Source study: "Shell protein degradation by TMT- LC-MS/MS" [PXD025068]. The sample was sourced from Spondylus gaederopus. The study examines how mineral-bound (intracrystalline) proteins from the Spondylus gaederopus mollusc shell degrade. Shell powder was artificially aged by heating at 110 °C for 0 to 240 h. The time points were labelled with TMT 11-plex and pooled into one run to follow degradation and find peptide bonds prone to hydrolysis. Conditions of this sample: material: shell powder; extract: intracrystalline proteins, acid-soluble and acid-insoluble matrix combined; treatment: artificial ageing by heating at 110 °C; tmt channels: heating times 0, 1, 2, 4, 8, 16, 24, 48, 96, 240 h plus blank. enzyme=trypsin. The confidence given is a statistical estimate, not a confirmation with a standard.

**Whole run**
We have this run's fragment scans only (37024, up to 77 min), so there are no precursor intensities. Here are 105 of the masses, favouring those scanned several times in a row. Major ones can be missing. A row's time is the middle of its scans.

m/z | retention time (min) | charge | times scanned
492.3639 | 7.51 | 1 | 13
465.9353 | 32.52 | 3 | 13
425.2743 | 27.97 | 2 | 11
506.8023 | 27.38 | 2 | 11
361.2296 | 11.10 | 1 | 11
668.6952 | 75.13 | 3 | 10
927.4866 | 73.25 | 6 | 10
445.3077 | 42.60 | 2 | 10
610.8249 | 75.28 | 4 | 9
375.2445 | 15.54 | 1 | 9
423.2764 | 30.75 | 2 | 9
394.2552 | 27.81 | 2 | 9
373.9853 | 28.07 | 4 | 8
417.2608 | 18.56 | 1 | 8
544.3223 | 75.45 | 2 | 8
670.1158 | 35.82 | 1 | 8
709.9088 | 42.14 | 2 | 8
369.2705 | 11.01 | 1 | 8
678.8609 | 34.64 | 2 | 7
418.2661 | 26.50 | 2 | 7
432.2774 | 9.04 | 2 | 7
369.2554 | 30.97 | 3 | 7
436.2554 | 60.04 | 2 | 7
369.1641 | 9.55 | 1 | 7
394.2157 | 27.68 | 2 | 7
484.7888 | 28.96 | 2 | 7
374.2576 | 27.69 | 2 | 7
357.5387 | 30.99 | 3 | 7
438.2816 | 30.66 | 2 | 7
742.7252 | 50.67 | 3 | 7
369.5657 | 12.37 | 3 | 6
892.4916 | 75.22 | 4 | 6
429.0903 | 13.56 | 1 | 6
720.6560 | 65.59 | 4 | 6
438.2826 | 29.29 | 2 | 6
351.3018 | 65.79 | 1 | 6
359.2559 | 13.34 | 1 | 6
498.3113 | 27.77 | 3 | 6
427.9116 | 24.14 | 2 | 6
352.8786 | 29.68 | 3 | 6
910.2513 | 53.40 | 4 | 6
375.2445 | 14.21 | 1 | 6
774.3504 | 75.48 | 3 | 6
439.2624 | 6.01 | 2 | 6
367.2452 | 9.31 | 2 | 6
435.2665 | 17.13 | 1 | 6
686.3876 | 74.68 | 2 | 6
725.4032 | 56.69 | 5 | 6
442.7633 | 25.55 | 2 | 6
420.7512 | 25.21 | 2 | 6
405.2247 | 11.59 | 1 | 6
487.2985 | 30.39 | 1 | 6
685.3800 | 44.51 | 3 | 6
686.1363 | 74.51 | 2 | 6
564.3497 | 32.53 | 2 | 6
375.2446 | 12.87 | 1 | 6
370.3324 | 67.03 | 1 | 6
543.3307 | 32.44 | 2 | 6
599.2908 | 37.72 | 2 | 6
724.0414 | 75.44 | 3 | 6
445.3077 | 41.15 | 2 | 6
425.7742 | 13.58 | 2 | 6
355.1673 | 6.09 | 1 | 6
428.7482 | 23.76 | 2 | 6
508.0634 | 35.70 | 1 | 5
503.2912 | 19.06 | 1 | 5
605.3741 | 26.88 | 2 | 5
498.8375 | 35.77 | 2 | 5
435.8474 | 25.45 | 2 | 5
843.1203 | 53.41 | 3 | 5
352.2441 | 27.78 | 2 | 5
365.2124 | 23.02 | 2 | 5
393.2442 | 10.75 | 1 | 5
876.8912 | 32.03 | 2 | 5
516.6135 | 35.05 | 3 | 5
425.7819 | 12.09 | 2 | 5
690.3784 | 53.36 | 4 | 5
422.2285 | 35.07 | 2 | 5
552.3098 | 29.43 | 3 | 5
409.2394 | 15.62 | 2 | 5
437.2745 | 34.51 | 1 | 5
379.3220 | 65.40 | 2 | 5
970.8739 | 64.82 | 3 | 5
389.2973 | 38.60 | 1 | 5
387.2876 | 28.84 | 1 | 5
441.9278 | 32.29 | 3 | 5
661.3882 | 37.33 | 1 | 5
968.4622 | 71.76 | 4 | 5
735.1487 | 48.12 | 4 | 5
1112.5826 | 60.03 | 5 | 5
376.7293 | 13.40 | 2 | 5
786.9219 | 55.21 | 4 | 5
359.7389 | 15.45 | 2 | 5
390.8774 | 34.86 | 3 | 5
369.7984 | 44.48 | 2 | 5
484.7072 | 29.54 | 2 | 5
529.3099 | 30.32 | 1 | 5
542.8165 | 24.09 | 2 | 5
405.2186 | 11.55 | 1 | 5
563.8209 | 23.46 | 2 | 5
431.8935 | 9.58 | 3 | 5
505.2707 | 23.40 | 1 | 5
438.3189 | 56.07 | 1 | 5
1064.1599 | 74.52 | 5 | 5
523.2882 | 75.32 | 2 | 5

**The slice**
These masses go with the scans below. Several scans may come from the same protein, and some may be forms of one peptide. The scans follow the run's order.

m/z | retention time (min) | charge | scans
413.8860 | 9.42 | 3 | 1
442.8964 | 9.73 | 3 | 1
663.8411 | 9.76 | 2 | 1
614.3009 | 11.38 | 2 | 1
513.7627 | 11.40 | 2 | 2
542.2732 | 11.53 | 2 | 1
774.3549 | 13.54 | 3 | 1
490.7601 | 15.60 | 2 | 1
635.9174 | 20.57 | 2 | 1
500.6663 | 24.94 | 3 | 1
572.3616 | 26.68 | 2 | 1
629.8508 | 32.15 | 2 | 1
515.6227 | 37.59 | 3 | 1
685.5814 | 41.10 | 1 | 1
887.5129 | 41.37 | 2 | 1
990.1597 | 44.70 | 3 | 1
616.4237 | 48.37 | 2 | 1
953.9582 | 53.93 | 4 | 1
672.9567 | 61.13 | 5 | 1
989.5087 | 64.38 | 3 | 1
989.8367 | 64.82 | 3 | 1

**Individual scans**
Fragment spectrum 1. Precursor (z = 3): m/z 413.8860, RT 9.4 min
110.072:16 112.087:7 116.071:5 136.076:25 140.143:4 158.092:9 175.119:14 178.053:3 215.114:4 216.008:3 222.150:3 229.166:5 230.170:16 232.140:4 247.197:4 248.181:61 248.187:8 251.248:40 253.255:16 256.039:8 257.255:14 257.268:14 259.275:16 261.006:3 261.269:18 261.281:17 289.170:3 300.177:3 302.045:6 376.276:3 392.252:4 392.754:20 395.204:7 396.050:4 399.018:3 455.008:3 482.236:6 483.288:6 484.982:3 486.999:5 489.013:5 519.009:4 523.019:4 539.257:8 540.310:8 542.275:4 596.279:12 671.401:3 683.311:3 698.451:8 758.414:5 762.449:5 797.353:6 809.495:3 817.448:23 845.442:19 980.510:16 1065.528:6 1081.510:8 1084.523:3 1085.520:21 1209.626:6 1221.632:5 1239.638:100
Marked peaks:
ion	m/z
y1 +R	175.119
y2 +G	232.140
y3 +Y	395.204
y4 +S	482.236
y5 +G	539.257
y6 +G	596.279
y7 +S	683.311
y9 +GG	797.353
b2²⁺ +(tmt)-GR	222.150
b7	758.414
b8 +S	845.442
b10 +YG	1065.528
y1-NH3	158.092
y2-NH3	215.114
b3-NH3	483.288
b4-NH3	540.310
a8	817.448
p	1239.638
imm(R-NH3)	112.087
imm(Y)	136.076
cleaved tag	230.170
Leading candidate: (tmt)-GRGGSGGSYGR (99%)

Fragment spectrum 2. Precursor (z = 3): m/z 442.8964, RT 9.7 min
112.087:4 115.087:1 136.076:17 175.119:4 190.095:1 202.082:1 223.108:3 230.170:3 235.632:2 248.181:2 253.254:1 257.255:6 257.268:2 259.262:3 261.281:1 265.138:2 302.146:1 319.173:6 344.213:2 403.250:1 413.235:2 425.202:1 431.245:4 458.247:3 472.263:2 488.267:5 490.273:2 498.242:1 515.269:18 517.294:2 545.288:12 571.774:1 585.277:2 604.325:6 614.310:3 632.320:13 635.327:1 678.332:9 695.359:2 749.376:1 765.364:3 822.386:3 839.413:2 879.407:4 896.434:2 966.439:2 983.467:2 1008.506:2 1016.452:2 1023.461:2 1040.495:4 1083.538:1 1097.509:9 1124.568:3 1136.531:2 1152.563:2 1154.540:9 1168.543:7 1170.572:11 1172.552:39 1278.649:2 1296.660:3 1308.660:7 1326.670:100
Marked peaks:
ion	m/z
y1 +R	175.119
y3 +GS	319.173
y6 +YGR	695.359
y8 +GS	839.413
y9 +G	896.434
y10 +S	983.467
y11 +G	1040.495
b2 +(tmt)-GG	344.213
b3 +S	431.245
b4 +G	488.267
b5 +G	545.288
b6 +S	632.320
b9 +YGR	1008.506
b11 +GS	1152.563
y3-NH3	302.146
y4-NH3	458.247
y5-NH3	515.269
y6-NH3	678.332
y7-NH3	765.364
y8-NH3	822.386
y9-NH3	879.407
y10-NH3	966.439
y11-NH3	1023.461
b3-H2O	413.235
b6-H2O	614.310
a3	403.250
a5	517.294
a6	604.325
a11	1124.568
p	1326.670
GSG internal	202.082
imm(R-NH3)	112.087
imm(Y)	136.076
cleaved tag	230.170
Leading candidate: (tmt)-GGSGGSYGRGSR (99%)

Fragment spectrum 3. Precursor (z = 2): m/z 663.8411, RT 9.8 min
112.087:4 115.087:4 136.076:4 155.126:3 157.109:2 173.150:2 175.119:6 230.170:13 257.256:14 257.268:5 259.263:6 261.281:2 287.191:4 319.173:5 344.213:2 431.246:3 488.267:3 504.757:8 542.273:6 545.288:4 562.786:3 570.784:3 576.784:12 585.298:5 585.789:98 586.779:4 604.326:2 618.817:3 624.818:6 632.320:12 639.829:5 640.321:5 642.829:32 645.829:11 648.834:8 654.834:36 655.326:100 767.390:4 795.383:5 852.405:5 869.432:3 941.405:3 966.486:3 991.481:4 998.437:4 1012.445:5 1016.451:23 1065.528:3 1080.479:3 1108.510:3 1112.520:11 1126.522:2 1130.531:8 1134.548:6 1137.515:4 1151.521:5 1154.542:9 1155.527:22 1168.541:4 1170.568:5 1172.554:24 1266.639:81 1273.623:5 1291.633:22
Same neutral mass as scan 2, at another charge and at about the same time. The peaks in common include scan 2's b2, b3, b4, b5, b6, y1 and y3.
Marked peaks:
ion	m/z
y1 +R	175.119
y3 +GS	319.173
b1 +(tmt)-G	287.191
b2 +G	344.213
b3 +S	431.246
b4 +G	488.267
b5 +G	545.288
b6 +S	632.320
b7 +Y	795.383
b8 +G	852.405
b9²⁺ +R	504.757
b10 +G	1065.528
b11²⁺ +S	576.784
y1-H2O	157.109
b9-NH3	991.481
b11-H2O	1134.548
a6	604.326
a7	767.390
p-H2O²⁺	654.834
p-NH3²⁺	655.326
imm(R-NH3)	112.087
imm(Y)	136.076
cleaved tag	230.170
Leading candidate: (tmt)-GGSGGSYGRGSR (99%)

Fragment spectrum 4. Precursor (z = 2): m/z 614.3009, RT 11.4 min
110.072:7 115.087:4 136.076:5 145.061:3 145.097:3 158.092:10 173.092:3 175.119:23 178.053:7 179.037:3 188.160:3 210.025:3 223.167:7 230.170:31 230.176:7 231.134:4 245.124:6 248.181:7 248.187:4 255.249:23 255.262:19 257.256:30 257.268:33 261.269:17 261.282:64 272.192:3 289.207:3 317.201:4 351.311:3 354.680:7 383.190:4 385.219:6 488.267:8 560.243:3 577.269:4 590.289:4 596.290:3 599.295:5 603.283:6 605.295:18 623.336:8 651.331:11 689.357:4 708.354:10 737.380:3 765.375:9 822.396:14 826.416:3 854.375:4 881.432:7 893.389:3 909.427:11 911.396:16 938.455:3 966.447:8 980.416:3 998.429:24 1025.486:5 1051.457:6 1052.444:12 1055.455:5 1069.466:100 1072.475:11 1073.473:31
Marked peaks:
ion	m/z
y1 +R	175.119
y7	577.269
y10 +GGY	854.375
y11 +G	911.396
b1 +(tmt)-S	317.201
b4 +GGG	488.267
b5 +Y	651.331
b6 +G	708.354
b7 +G	765.375
b8 +G	822.396
b9 +S	909.427
b10 +G	966.447
y1-NH3	158.092
y2-NH3	245.124
y7-NH3	560.243
y11-H2O	893.389
a1	289.207
a5	623.336
a7	737.380
a9	881.432
a10	938.455
p-H2O²⁺	605.295
imm(Y)	136.076
cleaved tag	230.170
Leading candidate: (tmt)-SGGGYGGGSGSR (99%)

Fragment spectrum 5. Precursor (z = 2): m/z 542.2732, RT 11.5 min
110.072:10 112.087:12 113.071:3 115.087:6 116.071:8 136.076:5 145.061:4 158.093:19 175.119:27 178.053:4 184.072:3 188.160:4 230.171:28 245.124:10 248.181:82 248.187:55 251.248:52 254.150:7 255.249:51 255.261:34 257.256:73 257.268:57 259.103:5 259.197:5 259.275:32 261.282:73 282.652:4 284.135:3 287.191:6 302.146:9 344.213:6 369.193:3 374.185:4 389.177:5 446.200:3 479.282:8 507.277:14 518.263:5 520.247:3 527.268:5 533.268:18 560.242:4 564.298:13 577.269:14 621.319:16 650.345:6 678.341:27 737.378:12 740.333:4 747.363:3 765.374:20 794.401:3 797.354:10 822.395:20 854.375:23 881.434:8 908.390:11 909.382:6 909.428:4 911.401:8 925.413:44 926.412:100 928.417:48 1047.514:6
Compared with scan 4, this peptide measures about 144.06 Da lighter. Recurring here: that scan's y1 and y7. Shifted by that mass: scan 4's b4 to 344.213 (b2 here), b5 to 507.277 (b3 here), b6 to 564.298 (b4 here), b7 to 621.319 (b5 here), b8 to 678.341 (b6 here).
Marked peaks:
ion	m/z
y1 +R	175.119
y6	520.247
y7 +G	577.269
y8 +Y	740.333
y9 +G	797.354
b1 +(tmt)-G	287.191
b2 +G	344.213
b3 +Y	507.277
b4 +G	564.298
b5 +G	621.319
b6 +G	678.341
b7 +S	765.374
b8 +G	822.395
b9 +S	909.428
y1-NH3	158.093
y2-NH3	245.124
y3-NH3	302.146
y4-NH3	389.177
y5-NH3	446.200
y7-NH3	560.242
b7-H2O	747.363
a1	259.197
a3	479.282
a6	650.345
a7	737.378
a8	794.401
a9	881.434
p-H2O²⁺	533.268
GGGS internal	259.103
imm(R-NH3)	112.087
imm(Y)	136.076
cleaved tag	230.171
Leading candidate: (tmt)-GGYGGGSGSR (99%)

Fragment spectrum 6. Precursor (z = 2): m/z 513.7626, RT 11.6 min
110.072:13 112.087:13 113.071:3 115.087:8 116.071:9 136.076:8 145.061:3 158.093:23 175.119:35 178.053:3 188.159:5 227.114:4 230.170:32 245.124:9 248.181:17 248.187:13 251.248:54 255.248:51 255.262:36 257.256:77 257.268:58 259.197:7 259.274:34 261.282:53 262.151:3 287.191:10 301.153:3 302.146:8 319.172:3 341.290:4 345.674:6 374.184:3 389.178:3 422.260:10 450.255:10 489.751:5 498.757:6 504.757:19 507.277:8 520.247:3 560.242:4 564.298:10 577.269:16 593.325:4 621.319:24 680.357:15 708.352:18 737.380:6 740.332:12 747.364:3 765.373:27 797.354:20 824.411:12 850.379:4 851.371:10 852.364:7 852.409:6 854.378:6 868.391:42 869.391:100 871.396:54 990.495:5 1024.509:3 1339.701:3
Relative to scan 5, the neutral mass is about 57.02 Da lighter. The peaks in common include that scan's b1, y1, y6, y7 and y8. Moved by the same mass: that scan's b3 to 450.255 (b2 here), b4 to 507.277 (b3 here), b5 to 564.298 (b4 here), b6 to 621.319 (b5 here), b7 to 708.352 (b6 here).
Marked peaks:
ion	m/z
y1 +R	175.119
y2 +S	262.151
y3 +G	319.172
y6 +GGS	520.247
y7 +G	577.269
y8 +Y	740.332
b1 +(tmt)-G	287.191
b2 +Y	450.255
b3 +G	507.277
b4 +G	564.298
b5 +G	621.319
b6 +S	708.352
b7 +G	765.373
b8 +S	852.409
y1-NH3	158.093
y2-NH3	245.124
y3-NH3	302.146
y4-NH3	389.178
y7-NH3	560.242
b7-H2O	747.364
a1	259.197
a2	422.260
a5	593.325
a6	680.357
a7	737.380
a8	824.411
p-H2O²⁺	504.757
imm(R-NH3)	112.087
imm(Y)	136.076
cleaved tag	230.170
Leading candidate: (tmt)-GYGGGSGSR (99%)

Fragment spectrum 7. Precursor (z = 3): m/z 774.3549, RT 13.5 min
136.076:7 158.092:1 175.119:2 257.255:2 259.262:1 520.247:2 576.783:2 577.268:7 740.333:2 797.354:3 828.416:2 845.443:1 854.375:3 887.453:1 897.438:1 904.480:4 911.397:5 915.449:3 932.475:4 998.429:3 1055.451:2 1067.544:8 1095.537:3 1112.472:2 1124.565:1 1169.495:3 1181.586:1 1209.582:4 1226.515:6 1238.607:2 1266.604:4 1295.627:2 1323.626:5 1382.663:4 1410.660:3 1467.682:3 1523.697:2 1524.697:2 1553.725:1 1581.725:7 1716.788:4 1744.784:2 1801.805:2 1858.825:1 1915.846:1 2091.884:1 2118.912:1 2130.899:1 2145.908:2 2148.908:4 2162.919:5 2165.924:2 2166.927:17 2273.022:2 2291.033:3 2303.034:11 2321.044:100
Compared with scan 4, this peptide measures about 1093.46 Da heavier. Recurring here: scan 4's y1, y7, y10 and y11. Shifted by that mass: scan 4's b1 to 1410.660 (b15 here), b4 to 1581.725 (b18 here), b5 to 1744.784 (b19 here), b6 to 1801.805 (b20 here), b7 to 1858.825 (b21 here).
Marked peaks:
ion	m/z
y1 +R	175.119
y6	520.247
y7 +G	577.268
y8 +Y	740.333
y9 +G	797.354
y10 +G	854.375
y11 +G	911.397
y12 +S	998.429
y13 +G	1055.451
y14 +G	1112.472
y15 +G	1169.495
y16 +G	1226.515
b8	845.443
b9 +S	932.475
b10 +Y	1095.537
b11²⁺ +G	576.783
b12 +G	1209.582
b13 +G	1266.604
b14 +G	1323.626
b15 +S	1410.660
b16 +G	1467.682
b17 +G	1524.697
b18 +G	1581.725
b19 +Y	1744.784
b20 +G	1801.805
b21 +G	1858.825
b22 +G	1915.846
y1-NH3	158.092
b8-NH3	828.416
b9-NH3	915.449
a9	904.480
a10	1067.544
a12	1181.586
a13	1238.607
a14	1295.627
a15	1382.663
a18	1553.725
a19	1716.788
p	2321.044
imm(Y)	136.076
Leading candidate: (tmt)-GSRGGSGGSYGGGGSGGGYGGGSGSR (99%)

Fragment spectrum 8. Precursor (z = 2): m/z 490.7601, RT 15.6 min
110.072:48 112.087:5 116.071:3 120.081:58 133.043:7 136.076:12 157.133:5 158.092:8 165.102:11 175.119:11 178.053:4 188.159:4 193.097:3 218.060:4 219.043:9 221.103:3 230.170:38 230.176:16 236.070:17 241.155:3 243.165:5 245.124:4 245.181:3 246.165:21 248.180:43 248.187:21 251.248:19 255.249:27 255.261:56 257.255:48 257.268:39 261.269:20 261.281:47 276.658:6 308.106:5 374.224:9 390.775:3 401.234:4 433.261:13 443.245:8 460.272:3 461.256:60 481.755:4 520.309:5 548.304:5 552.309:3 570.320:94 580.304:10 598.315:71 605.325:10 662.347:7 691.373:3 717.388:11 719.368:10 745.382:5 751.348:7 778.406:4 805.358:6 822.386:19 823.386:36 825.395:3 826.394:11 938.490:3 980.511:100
Marked peaks:
ion	m/z
y1 +R	175.119
b3 +(tmt)-GGG	401.234
b4 +F	548.304
b5 +G	605.325
b6 +G	662.347
b7 +G	719.368
y1-NH3	158.092
y2-NH3	245.124
a4	520.309
a7	691.373
p-H2O²⁺	481.755
p	980.511
imm(R-NH3)	112.087
imm(F)	120.081
cleaved tag	230.170
Leading candidate: (tmt)-GGGFGGGSR (85%); or something unlisted (15%)

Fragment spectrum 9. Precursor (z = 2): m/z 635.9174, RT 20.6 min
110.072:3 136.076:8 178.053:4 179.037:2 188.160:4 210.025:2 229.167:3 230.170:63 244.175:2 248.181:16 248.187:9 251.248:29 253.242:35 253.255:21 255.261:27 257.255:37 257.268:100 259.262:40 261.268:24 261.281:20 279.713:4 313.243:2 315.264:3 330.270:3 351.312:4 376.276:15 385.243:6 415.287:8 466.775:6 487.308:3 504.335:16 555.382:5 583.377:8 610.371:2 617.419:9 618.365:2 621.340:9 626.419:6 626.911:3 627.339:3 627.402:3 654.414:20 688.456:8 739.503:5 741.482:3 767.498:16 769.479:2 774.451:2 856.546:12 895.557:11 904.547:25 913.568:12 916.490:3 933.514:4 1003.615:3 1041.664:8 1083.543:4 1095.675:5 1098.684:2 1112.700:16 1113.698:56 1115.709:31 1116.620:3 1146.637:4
Marked peaks:
ion	m/z
y1 +K(tmt)	376.276
y2 +Q	504.335
y3 +I	617.419
y4 +A	688.456
y6 +PA	856.546
y7 +G	913.568
b2 +K(tmt)G	415.287
b4 +PA	583.377
b5 +A	654.414
b6 +I	767.498
b7 +Q	895.557
y2-NH3	487.308
a1	330.270
a4	555.382
a5	626.419
a6	739.503
p-H2O²⁺	626.911
p-NH3²⁺	627.402
cleaved tag	230.170
Leading candidate: K(tmt)GPAAIQK(tmt) (55%); or (tmt)-KGPAAIQK(tmt) (35%)
The doubt is over which residue is modified.

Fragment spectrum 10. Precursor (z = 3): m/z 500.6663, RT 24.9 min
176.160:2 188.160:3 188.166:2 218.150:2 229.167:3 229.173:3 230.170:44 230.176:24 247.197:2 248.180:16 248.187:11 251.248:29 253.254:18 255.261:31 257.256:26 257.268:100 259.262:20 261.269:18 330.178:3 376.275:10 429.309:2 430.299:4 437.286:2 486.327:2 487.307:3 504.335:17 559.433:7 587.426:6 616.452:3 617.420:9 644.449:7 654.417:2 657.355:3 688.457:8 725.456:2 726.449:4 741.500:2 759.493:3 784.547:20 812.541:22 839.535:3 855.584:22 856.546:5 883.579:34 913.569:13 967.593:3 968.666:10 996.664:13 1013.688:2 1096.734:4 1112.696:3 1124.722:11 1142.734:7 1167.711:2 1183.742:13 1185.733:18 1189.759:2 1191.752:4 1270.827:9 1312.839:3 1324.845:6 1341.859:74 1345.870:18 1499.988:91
Marked peaks:
ion	m/z
y1 +K(tmt)	376.275
y2 +Q	504.335
y3 +I	617.420
y4 +A	688.457
y5 +A	759.493
y6 +P	856.546
y7 +G	913.569
b1 +(tmt)-K(tmt)	587.426
b2 +G	644.449
b3 +P	741.500
b4 +A	812.541
b5 +A	883.579
b6 +I	996.664
b7 +Q	1124.722
y2-H2O	486.327
y2-NH3	487.307
a1	559.433
a2	616.452
a4	784.547
a5	855.584
a6	968.666
p	1499.988
cleaved tag	230.170
Leading candidate: (tmt)-K(tmt)GPAAIQK(tmt) (99%)

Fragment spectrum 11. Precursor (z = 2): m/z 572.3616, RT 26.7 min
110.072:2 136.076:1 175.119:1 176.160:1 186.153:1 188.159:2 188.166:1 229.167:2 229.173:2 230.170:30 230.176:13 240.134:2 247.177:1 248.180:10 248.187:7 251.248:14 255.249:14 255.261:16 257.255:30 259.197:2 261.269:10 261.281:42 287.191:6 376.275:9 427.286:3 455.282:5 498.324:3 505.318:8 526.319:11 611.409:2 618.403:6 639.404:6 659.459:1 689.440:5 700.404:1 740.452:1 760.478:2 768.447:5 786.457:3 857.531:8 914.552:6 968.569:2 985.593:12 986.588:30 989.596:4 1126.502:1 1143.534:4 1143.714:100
Marked peaks:
ion	m/z
y1 +K(tmt)	376.275
y2 +Q(deam)	505.318
y3 +I	618.403
y4 +A	689.440
y5 +A	760.478
y6 +P	857.531
b1 +(tmt)-G	287.191
b3 +PA	455.282
b4 +A	526.319
b5 +I	639.404
b6 +Q(deam)	768.447
a1	259.197
a3	427.286
a4	498.324
a5	611.409
a6	740.452
p	1143.714
cleaved tag	230.170
Leading candidate: (tmt)-GPAAIQ(deam)K(tmt) (99%)

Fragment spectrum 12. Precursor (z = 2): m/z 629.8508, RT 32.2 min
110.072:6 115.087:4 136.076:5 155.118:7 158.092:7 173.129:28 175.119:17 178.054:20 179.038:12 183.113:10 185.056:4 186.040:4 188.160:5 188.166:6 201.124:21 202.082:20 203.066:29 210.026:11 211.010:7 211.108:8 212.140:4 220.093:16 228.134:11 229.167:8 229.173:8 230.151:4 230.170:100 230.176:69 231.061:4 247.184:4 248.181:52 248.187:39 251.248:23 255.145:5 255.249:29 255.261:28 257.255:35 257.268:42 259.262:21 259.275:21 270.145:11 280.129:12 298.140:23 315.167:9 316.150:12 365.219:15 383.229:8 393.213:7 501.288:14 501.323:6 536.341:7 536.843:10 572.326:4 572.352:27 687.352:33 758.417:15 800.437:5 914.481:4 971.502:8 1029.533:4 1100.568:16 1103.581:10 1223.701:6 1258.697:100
Marked peaks:
ion	m/z
y1 +R	175.119
y5	572.352
y7 +AD	758.417
b3 +(tmt)-GVD	501.288
b4 +A	572.326
b5 +D	687.352
b6 +I	800.437
b7 +N	914.481
b8 +G	971.502
y1-NH3	158.092
p	1258.697
cleaved tag	230.170
Leading candidate: (tmt)-GVDADINGLR (90%)

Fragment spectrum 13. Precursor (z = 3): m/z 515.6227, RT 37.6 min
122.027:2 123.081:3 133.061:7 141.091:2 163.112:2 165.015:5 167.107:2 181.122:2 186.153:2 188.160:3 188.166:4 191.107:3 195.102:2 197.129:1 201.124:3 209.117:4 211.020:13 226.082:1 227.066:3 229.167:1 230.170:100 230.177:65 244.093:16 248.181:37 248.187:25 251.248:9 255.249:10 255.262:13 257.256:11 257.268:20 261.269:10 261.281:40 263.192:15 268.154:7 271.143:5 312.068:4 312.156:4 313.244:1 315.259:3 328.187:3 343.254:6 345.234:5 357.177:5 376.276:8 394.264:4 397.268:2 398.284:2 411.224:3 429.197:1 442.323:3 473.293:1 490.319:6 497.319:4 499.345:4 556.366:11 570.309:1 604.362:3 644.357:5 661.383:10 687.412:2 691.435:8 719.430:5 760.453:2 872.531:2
Marked peaks:
ion	m/z
y1 +K(tmt)	376.276
y2 +N	490.319
y3 +N	604.362
y4 +G	661.383
y5 +V	760.453
b2 +DQ	244.093
b3 +I	357.177
y2-NH3	473.293
y4-NH3	644.357
b2-H2O	226.082
b2-NH3	227.066
cleaved tag	230.170
Leading candidate: DQIVDLTVGNNK(tmt) (90%)

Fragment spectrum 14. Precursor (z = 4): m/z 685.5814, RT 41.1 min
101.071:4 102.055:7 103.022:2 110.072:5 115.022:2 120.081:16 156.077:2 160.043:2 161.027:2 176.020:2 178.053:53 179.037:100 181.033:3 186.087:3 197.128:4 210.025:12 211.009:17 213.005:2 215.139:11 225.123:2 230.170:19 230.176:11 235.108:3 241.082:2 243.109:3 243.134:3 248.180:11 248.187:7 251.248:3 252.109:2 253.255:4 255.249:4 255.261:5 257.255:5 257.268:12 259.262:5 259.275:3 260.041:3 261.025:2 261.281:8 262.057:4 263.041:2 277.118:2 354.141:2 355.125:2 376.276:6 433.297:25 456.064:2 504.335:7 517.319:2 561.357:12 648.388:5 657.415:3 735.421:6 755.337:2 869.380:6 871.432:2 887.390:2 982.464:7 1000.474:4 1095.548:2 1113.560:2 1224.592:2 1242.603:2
Marked peaks:
ion	m/z
y1 +K(tmt)	376.276
y2 +G	433.297
y3 +A	504.335
y4 +G	561.357
y5 +S	648.388
y6 +S	735.421
b2 +EI	243.134
b7	887.390
b8 +L	1000.474
b9 +L	1113.560
b10 +E	1242.603
b2-H2O	225.123
b6-H2O	755.337
b7-H2O	869.380
b8-H2O	982.464
b9-H2O	1095.548
b10-H2O	1224.592
a1	102.055
a2	215.139
GAG internal	186.087
GGQ internal	243.109
imm(Q)	101.071
imm(H)	110.072
imm(F)	120.081
cleaved tag	230.170
Leading candidate: EIETYHNLLEGGQEDFESSGAGK(tmt) (99%)

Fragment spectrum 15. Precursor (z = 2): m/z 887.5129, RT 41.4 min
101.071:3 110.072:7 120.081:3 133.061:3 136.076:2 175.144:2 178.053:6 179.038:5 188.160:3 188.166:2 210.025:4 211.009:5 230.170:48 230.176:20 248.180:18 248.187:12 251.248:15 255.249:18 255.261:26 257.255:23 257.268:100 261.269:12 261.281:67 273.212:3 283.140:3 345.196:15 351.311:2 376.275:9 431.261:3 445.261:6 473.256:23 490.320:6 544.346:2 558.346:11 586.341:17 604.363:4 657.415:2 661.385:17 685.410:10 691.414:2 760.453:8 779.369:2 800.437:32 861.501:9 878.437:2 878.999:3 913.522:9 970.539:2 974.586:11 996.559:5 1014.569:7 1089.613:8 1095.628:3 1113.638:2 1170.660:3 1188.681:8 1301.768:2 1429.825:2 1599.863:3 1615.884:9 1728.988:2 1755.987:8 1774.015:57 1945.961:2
Relative to scan 13, this peptide measures about 229.16 Da heavier. Shared peaks include that scan's y1, y2, y3, y4 and y5. Moved by the same mass: that scan's b2 to 473.256, b3 to 586.341.
Marked peaks:
ion	m/z
y1 +K(tmt)	376.275
y2 +N	490.320
y3 +N	604.363
y4 +G	661.385
y5 +V	760.453
y6 +T	861.501
y7 +L	974.586
y8 +D	1089.613
y9 +V	1188.681
y10 +I	1301.768
y11 +Q	1429.825
b1 +(tmt)-D	345.196
b2 +Q	473.256
b3 +I	586.341
b4 +V	685.410
b5 +D	800.437
b6 +L	913.522
b7 +T	1014.569
b8 +V	1113.638
b9 +G	1170.660
b7-H2O	996.559
b8-H2O	1095.628
a2	445.261
a3	558.346
a4	657.415
p-NH3²⁺	878.999
p	1774.015
imm(Q)	101.071
cleaved tag	230.170
Leading candidate: (tmt)-DQIVDLTVGNNK(tmt) (99%)

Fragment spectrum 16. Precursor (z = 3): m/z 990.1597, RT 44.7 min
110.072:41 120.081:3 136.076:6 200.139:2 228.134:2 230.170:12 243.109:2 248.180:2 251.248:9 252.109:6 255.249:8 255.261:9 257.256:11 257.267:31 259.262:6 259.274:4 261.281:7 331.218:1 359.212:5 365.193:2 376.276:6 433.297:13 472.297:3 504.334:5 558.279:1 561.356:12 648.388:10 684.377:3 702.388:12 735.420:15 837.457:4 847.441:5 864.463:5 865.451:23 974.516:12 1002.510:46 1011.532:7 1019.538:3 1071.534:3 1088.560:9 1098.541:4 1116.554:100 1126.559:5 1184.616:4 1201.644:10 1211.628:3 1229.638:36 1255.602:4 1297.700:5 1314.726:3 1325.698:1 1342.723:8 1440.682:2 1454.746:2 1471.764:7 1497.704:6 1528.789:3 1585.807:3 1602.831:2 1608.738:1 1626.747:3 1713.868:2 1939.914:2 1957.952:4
Relative to scan 14, the neutral mass is about 229.16 Da heavier. The peaks in common include that scan's y1, y2, y3, y4, y5 and y6. Shifted by that mass: scan 14's b2 to 472.297, b7 to 1116.554, b8 to 1229.638, b9 to 1342.723, b10 to 1471.764.
Marked peaks:
ion	m/z
y1 +K(tmt)	376.276
y2 +G	433.297
y3 +A	504.334
y4 +G	561.356
y5 +S	648.388
y6 +S	735.420
y7 +E	864.463
y8 +F	1011.532
y9 +D	1126.559
y10 +E	1255.602
y12 +GQ	1440.682
y13 +G	1497.704
y14 +E	1626.747
b1 +(tmt)-E	359.212
b2 +I	472.297
b4 +ET	702.388
b5 +Y	865.451
b6 +H	1002.510
b7 +N	1116.554
b8 +L	1229.638
b9 +L	1342.723
b10 +E	1471.764
b11 +G	1528.789
b12 +G	1585.807
b13 +Q	1713.868
b15 +ED	1957.952
y14-H2O	1608.738
b4-H2O	684.377
b5-H2O	847.441
b7-H2O	1098.541
b8-H2O	1211.628
b9-NH3	1325.698
b10-NH3	1454.746
b15-H2O	1939.914
a1	331.218
a5	837.457
a6	974.516
a7	1088.560
a8	1201.644
a9	1314.726
NL-CO internal	200.139
NL internal	228.134
GGQ internal	243.109
HN internal	252.109
HNL internal	365.193
imm(H)	110.072
imm(F)	120.081
imm(Y)	136.076
cleaved tag	230.170
Leading candidate: (tmt)-EIETYHNLLEGGQEDFESSGAGK(tmt) (99%)

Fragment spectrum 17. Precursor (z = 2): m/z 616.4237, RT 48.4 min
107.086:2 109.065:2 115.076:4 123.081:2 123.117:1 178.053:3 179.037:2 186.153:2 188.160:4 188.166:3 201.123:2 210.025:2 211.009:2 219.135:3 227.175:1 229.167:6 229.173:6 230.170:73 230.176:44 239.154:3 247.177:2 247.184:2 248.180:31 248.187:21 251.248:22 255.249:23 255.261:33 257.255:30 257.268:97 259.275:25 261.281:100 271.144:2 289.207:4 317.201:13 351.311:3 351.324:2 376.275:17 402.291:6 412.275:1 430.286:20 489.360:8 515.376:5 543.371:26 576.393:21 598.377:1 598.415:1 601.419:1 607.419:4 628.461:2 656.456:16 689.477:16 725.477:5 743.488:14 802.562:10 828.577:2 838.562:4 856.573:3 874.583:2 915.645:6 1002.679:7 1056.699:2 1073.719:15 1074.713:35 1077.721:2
Marked peaks:
ion	m/z
y1 +K(tmt)	376.275
y2 +I	489.360
y3 +S	576.393
y4 +L	689.477
y5 +L	802.562
y6 +L	915.645
b1 +(tmt)-S	317.201
b2 +L	430.286
b3 +L	543.371
b4 +L	656.456
b5 +S	743.488
b6 +I	856.573
b2-H2O	412.275
b5-H2O	725.477
b6-H2O	838.562
a1	289.207
a2	402.291
a3	515.376
a4	628.461
a6	828.577
p-H2O²⁺	607.419
cleaved tag	230.170
Leading candidate: (tmt)-SLLLSIK(tmt) (99%)

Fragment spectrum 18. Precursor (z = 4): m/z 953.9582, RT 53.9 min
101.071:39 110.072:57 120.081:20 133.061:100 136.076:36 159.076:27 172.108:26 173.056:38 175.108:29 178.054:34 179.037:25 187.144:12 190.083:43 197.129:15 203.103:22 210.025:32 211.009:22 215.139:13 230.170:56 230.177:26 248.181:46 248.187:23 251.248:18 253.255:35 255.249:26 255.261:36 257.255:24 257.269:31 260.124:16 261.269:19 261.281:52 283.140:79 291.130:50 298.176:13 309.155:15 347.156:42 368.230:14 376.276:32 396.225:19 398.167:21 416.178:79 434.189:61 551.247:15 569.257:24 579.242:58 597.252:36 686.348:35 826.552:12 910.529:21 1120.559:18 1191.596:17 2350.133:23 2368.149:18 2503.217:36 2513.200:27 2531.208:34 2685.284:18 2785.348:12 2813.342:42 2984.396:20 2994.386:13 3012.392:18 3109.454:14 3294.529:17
Marked peaks: no assignments
Leading candidate: no confident match

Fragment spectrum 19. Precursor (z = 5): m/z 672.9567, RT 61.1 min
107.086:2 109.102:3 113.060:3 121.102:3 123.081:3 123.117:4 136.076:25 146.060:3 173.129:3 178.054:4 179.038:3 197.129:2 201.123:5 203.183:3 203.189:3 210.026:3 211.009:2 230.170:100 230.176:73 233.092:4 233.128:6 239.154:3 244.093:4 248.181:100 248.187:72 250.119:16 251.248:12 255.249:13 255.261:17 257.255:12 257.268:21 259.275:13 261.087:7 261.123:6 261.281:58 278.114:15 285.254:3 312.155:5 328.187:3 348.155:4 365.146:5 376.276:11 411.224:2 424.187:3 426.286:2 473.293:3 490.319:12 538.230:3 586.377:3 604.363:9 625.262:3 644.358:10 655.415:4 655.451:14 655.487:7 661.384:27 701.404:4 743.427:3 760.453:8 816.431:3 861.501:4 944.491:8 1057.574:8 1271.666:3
Relative to scan 15, the neutral mass is about 1586.74 Da heavier. Recurring here: that scan's y1, y2, y3, y4, y5 and y6.
Marked peaks:
ion	m/z
y1 +K(tmt)	376.276
y2 +N	490.319
y3 +N	604.363
y4 +G	661.384
y5 +V	760.453
y6 +T	861.501
b2 +NY	278.114
b3 +S	365.146
b5 +PY	625.262
y2-NH3	473.293
y4-NH3	644.358
y5-NH3	743.427
b2-NH3	261.087
a2	250.119
imm(Y)	136.076
cleaved tag	230.170
Leading candidate: NYSPYYNTIDDLK(tmt)DQIVDLTVGNNK(tmt) (90%)

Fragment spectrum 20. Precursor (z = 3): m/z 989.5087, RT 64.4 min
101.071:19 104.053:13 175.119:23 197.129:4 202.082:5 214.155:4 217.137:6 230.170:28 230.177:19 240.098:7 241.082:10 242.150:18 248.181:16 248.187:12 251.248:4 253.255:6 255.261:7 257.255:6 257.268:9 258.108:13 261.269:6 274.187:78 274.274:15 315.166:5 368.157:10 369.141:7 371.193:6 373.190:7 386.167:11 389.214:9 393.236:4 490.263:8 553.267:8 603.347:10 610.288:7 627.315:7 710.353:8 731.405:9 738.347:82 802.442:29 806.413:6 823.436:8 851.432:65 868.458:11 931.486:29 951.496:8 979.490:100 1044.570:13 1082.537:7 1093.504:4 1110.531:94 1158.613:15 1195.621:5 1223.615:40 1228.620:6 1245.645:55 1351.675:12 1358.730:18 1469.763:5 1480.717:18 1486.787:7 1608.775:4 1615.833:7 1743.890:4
Marked peaks:
ion	m/z
y1 +R	175.119
y2 +V	274.187
y3 +D	389.214
y4 +T	490.263
y5 +I	603.347
y6 +Q	731.405
y7 +A	802.442
y8 +E	931.486
y9 +L	1044.570
y10 +N	1158.613
y11 +S	1245.645
y12 +I	1358.730
y13 +Q	1486.787
y14 +E	1615.833
y15 +Q	1743.890
b1 +(tmt)-Y	393.236
b2 +C(cam)	553.267
b3 +G	610.288
b4 +Q	738.347
b5 +L	851.432
b6 +Q	979.490
b7 +M	1110.531
b8 +I	1223.615
b9 +Q	1351.675
b10 +E	1480.717
b11 +Q	1608.775
y11-NH3	1228.620
y13-NH3	1469.763
b7-NH3	1093.504
a4	710.353
a5	823.436
a6	951.496
a7	1082.537
a8	1195.621
SN internal	202.082
QL-CO internal	214.155
QE-H2O internal	240.098
QL internal	242.150
QE internal	258.108
ISN internal	315.166
QEQ-H2O internal	368.157
IQE internal	371.193
LQM internal	373.190
QEQ internal	386.167
imm(Q)	101.071
imm(M)	104.053
cleaved tag	230.170
Leading candidate: (tmt)-YC(cam)GQLQMIQEQISNLEAQITDVR (99%)

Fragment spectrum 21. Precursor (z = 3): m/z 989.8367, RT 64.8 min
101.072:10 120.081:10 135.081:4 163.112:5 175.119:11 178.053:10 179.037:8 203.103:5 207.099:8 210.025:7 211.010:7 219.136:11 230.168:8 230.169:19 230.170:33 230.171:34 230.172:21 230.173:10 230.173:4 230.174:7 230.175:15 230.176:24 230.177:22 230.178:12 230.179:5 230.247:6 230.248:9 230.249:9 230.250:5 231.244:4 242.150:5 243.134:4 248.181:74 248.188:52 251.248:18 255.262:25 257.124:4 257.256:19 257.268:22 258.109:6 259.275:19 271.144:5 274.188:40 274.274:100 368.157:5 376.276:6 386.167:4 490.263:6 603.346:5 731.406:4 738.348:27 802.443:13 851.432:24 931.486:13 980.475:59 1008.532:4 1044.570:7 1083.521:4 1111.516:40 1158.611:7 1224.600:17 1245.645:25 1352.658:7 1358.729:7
Relative to scan 20, this peptide measures about 0.98 Da heavier. Shared peaks include scan 20's y5, y6, y7, y8, y9, y10, y11 and y12. Shifted by that mass: that scan's b6 to 980.475, b7 to 1111.516, b8 to 1224.600, b9 to 1352.658.
Marked peaks:
ion	m/z
y1 +R	175.119
y2 +V	274.188
y4 +TD	490.263
y5 +I	603.346
y6 +Q	731.406
y7 +A	802.443
y8 +E	931.486
y9 +L	1044.570
y10 +N	1158.611
y11 +S	1245.645
y12 +I	1358.729
b4	738.348
b5 +L	851.432
b6 +Q(deam)	980.475
b7 +M	1111.516
b8 +I	1224.600
b9 +Q	1352.658
a7	1083.521
QEQ-H2O internal	368.157
QEQ internal	386.167
imm(Q)	101.072
cleaved tag	230.171
Leading candidate: (tmt)-YC(cam)GQLQ(deam)MIQEQISNLEAQITDVR (99%)

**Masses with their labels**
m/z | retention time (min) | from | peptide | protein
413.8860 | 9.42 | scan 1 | (tmt)-GRGGSGGSYGR | KRT9 of Homo sapiens (or a close relative), a contaminant
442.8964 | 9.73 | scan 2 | (tmt)-GGSGGSYGRGSR | KRT9 of Homo sapiens (or a close relative), a contaminant
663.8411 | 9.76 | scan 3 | (tmt)-GGSGGSYGRGSR | KRT9 of Homo sapiens (or a close relative), a contaminant
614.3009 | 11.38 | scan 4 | (tmt)-SGGGYGGGSGSR | KRT9 of Homo sapiens (or a close relative), a contaminant
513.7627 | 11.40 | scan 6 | (tmt)-GYGGGSGSR | KRT9 of Homo sapiens (or a close relative), a contaminant
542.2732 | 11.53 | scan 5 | (tmt)-GGYGGGSGSR | KRT9 of Homo sapiens (or a close relative), a contaminant
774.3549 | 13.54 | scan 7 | (tmt)-GSRGGSGGSYGGGGSGGGYGGGSGSR | KRT9 of Homo sapiens (or a close relative), a contaminant
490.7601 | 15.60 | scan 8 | (tmt)-GGGFGGGSR | KRT9 of Homo sapiens (or a close relative), a contaminant
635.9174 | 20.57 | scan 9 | K(tmt)GPAAIQK(tmt) (site uncertain) | KRT9 of Homo sapiens (or a close relative), a contaminant
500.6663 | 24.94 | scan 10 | (tmt)-K(tmt)GPAAIQK(tmt) | KRT9 of Homo sapiens (or a close relative), a contaminant
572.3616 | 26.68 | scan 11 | (tmt)-GPAAIQ(deam)K(tmt) | KRT9 of Homo sapiens (or a close relative), a contaminant
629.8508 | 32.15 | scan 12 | (tmt)-GVDADINGLR | KRT9 of Homo sapiens (or a close relative), a contaminant
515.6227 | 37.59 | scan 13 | DQIVDLTVGNNK(tmt) | KRT9 of Homo sapiens (or a close relative), a contaminant
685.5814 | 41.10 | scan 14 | EIETYHNLLEGGQEDFESSGAGK(tmt) | KRT9 of Homo sapiens (or a close relative), a contaminant
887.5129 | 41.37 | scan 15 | (tmt)-DQIVDLTVGNNK(tmt) | KRT9 of Homo sapiens (or a close relative), a contaminant
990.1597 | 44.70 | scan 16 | (tmt)-EIETYHNLLEGGQEDFESSGAGK(tmt) | KRT9 of Homo sapiens (or a close relative), a contaminant
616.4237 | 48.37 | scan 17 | (tmt)-SLLLSIK(tmt) | KRT9 of Homo sapiens (or a close relative), a contaminant
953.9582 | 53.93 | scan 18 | no label | -
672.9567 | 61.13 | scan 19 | NYSPYYNTIDDLK(tmt)DQIVDLTVGNNK(tmt) | KRT9 of Homo sapiens (or a close relative), a contaminant
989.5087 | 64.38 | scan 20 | (tmt)-YC(cam)GQLQMIQEQISNLEAQITDVR | KRT9 of Homo sapiens (or a close relative), a contaminant
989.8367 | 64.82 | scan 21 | (tmt)-YC(cam)GQLQ(deam)MIQEQISNLEAQITDVR | KRT9 of Homo sapiens (or a close relative), a contaminant

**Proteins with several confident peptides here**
- Scans 1, 2, 3, 4, 5, 6, 7, 8, 9, 10, 11, 12, 13, 14, 15, 16, 17, 19, 20 and 21: 15 peptides of Keratin, type I cytoskeletal 9 (KRT9, P35527, Homo sapiens), a common contaminant. These scans cover residues 87-95, 192-224, 252-261, 405-427, 438-444, 450-472 and 477-513 of its 623 residues.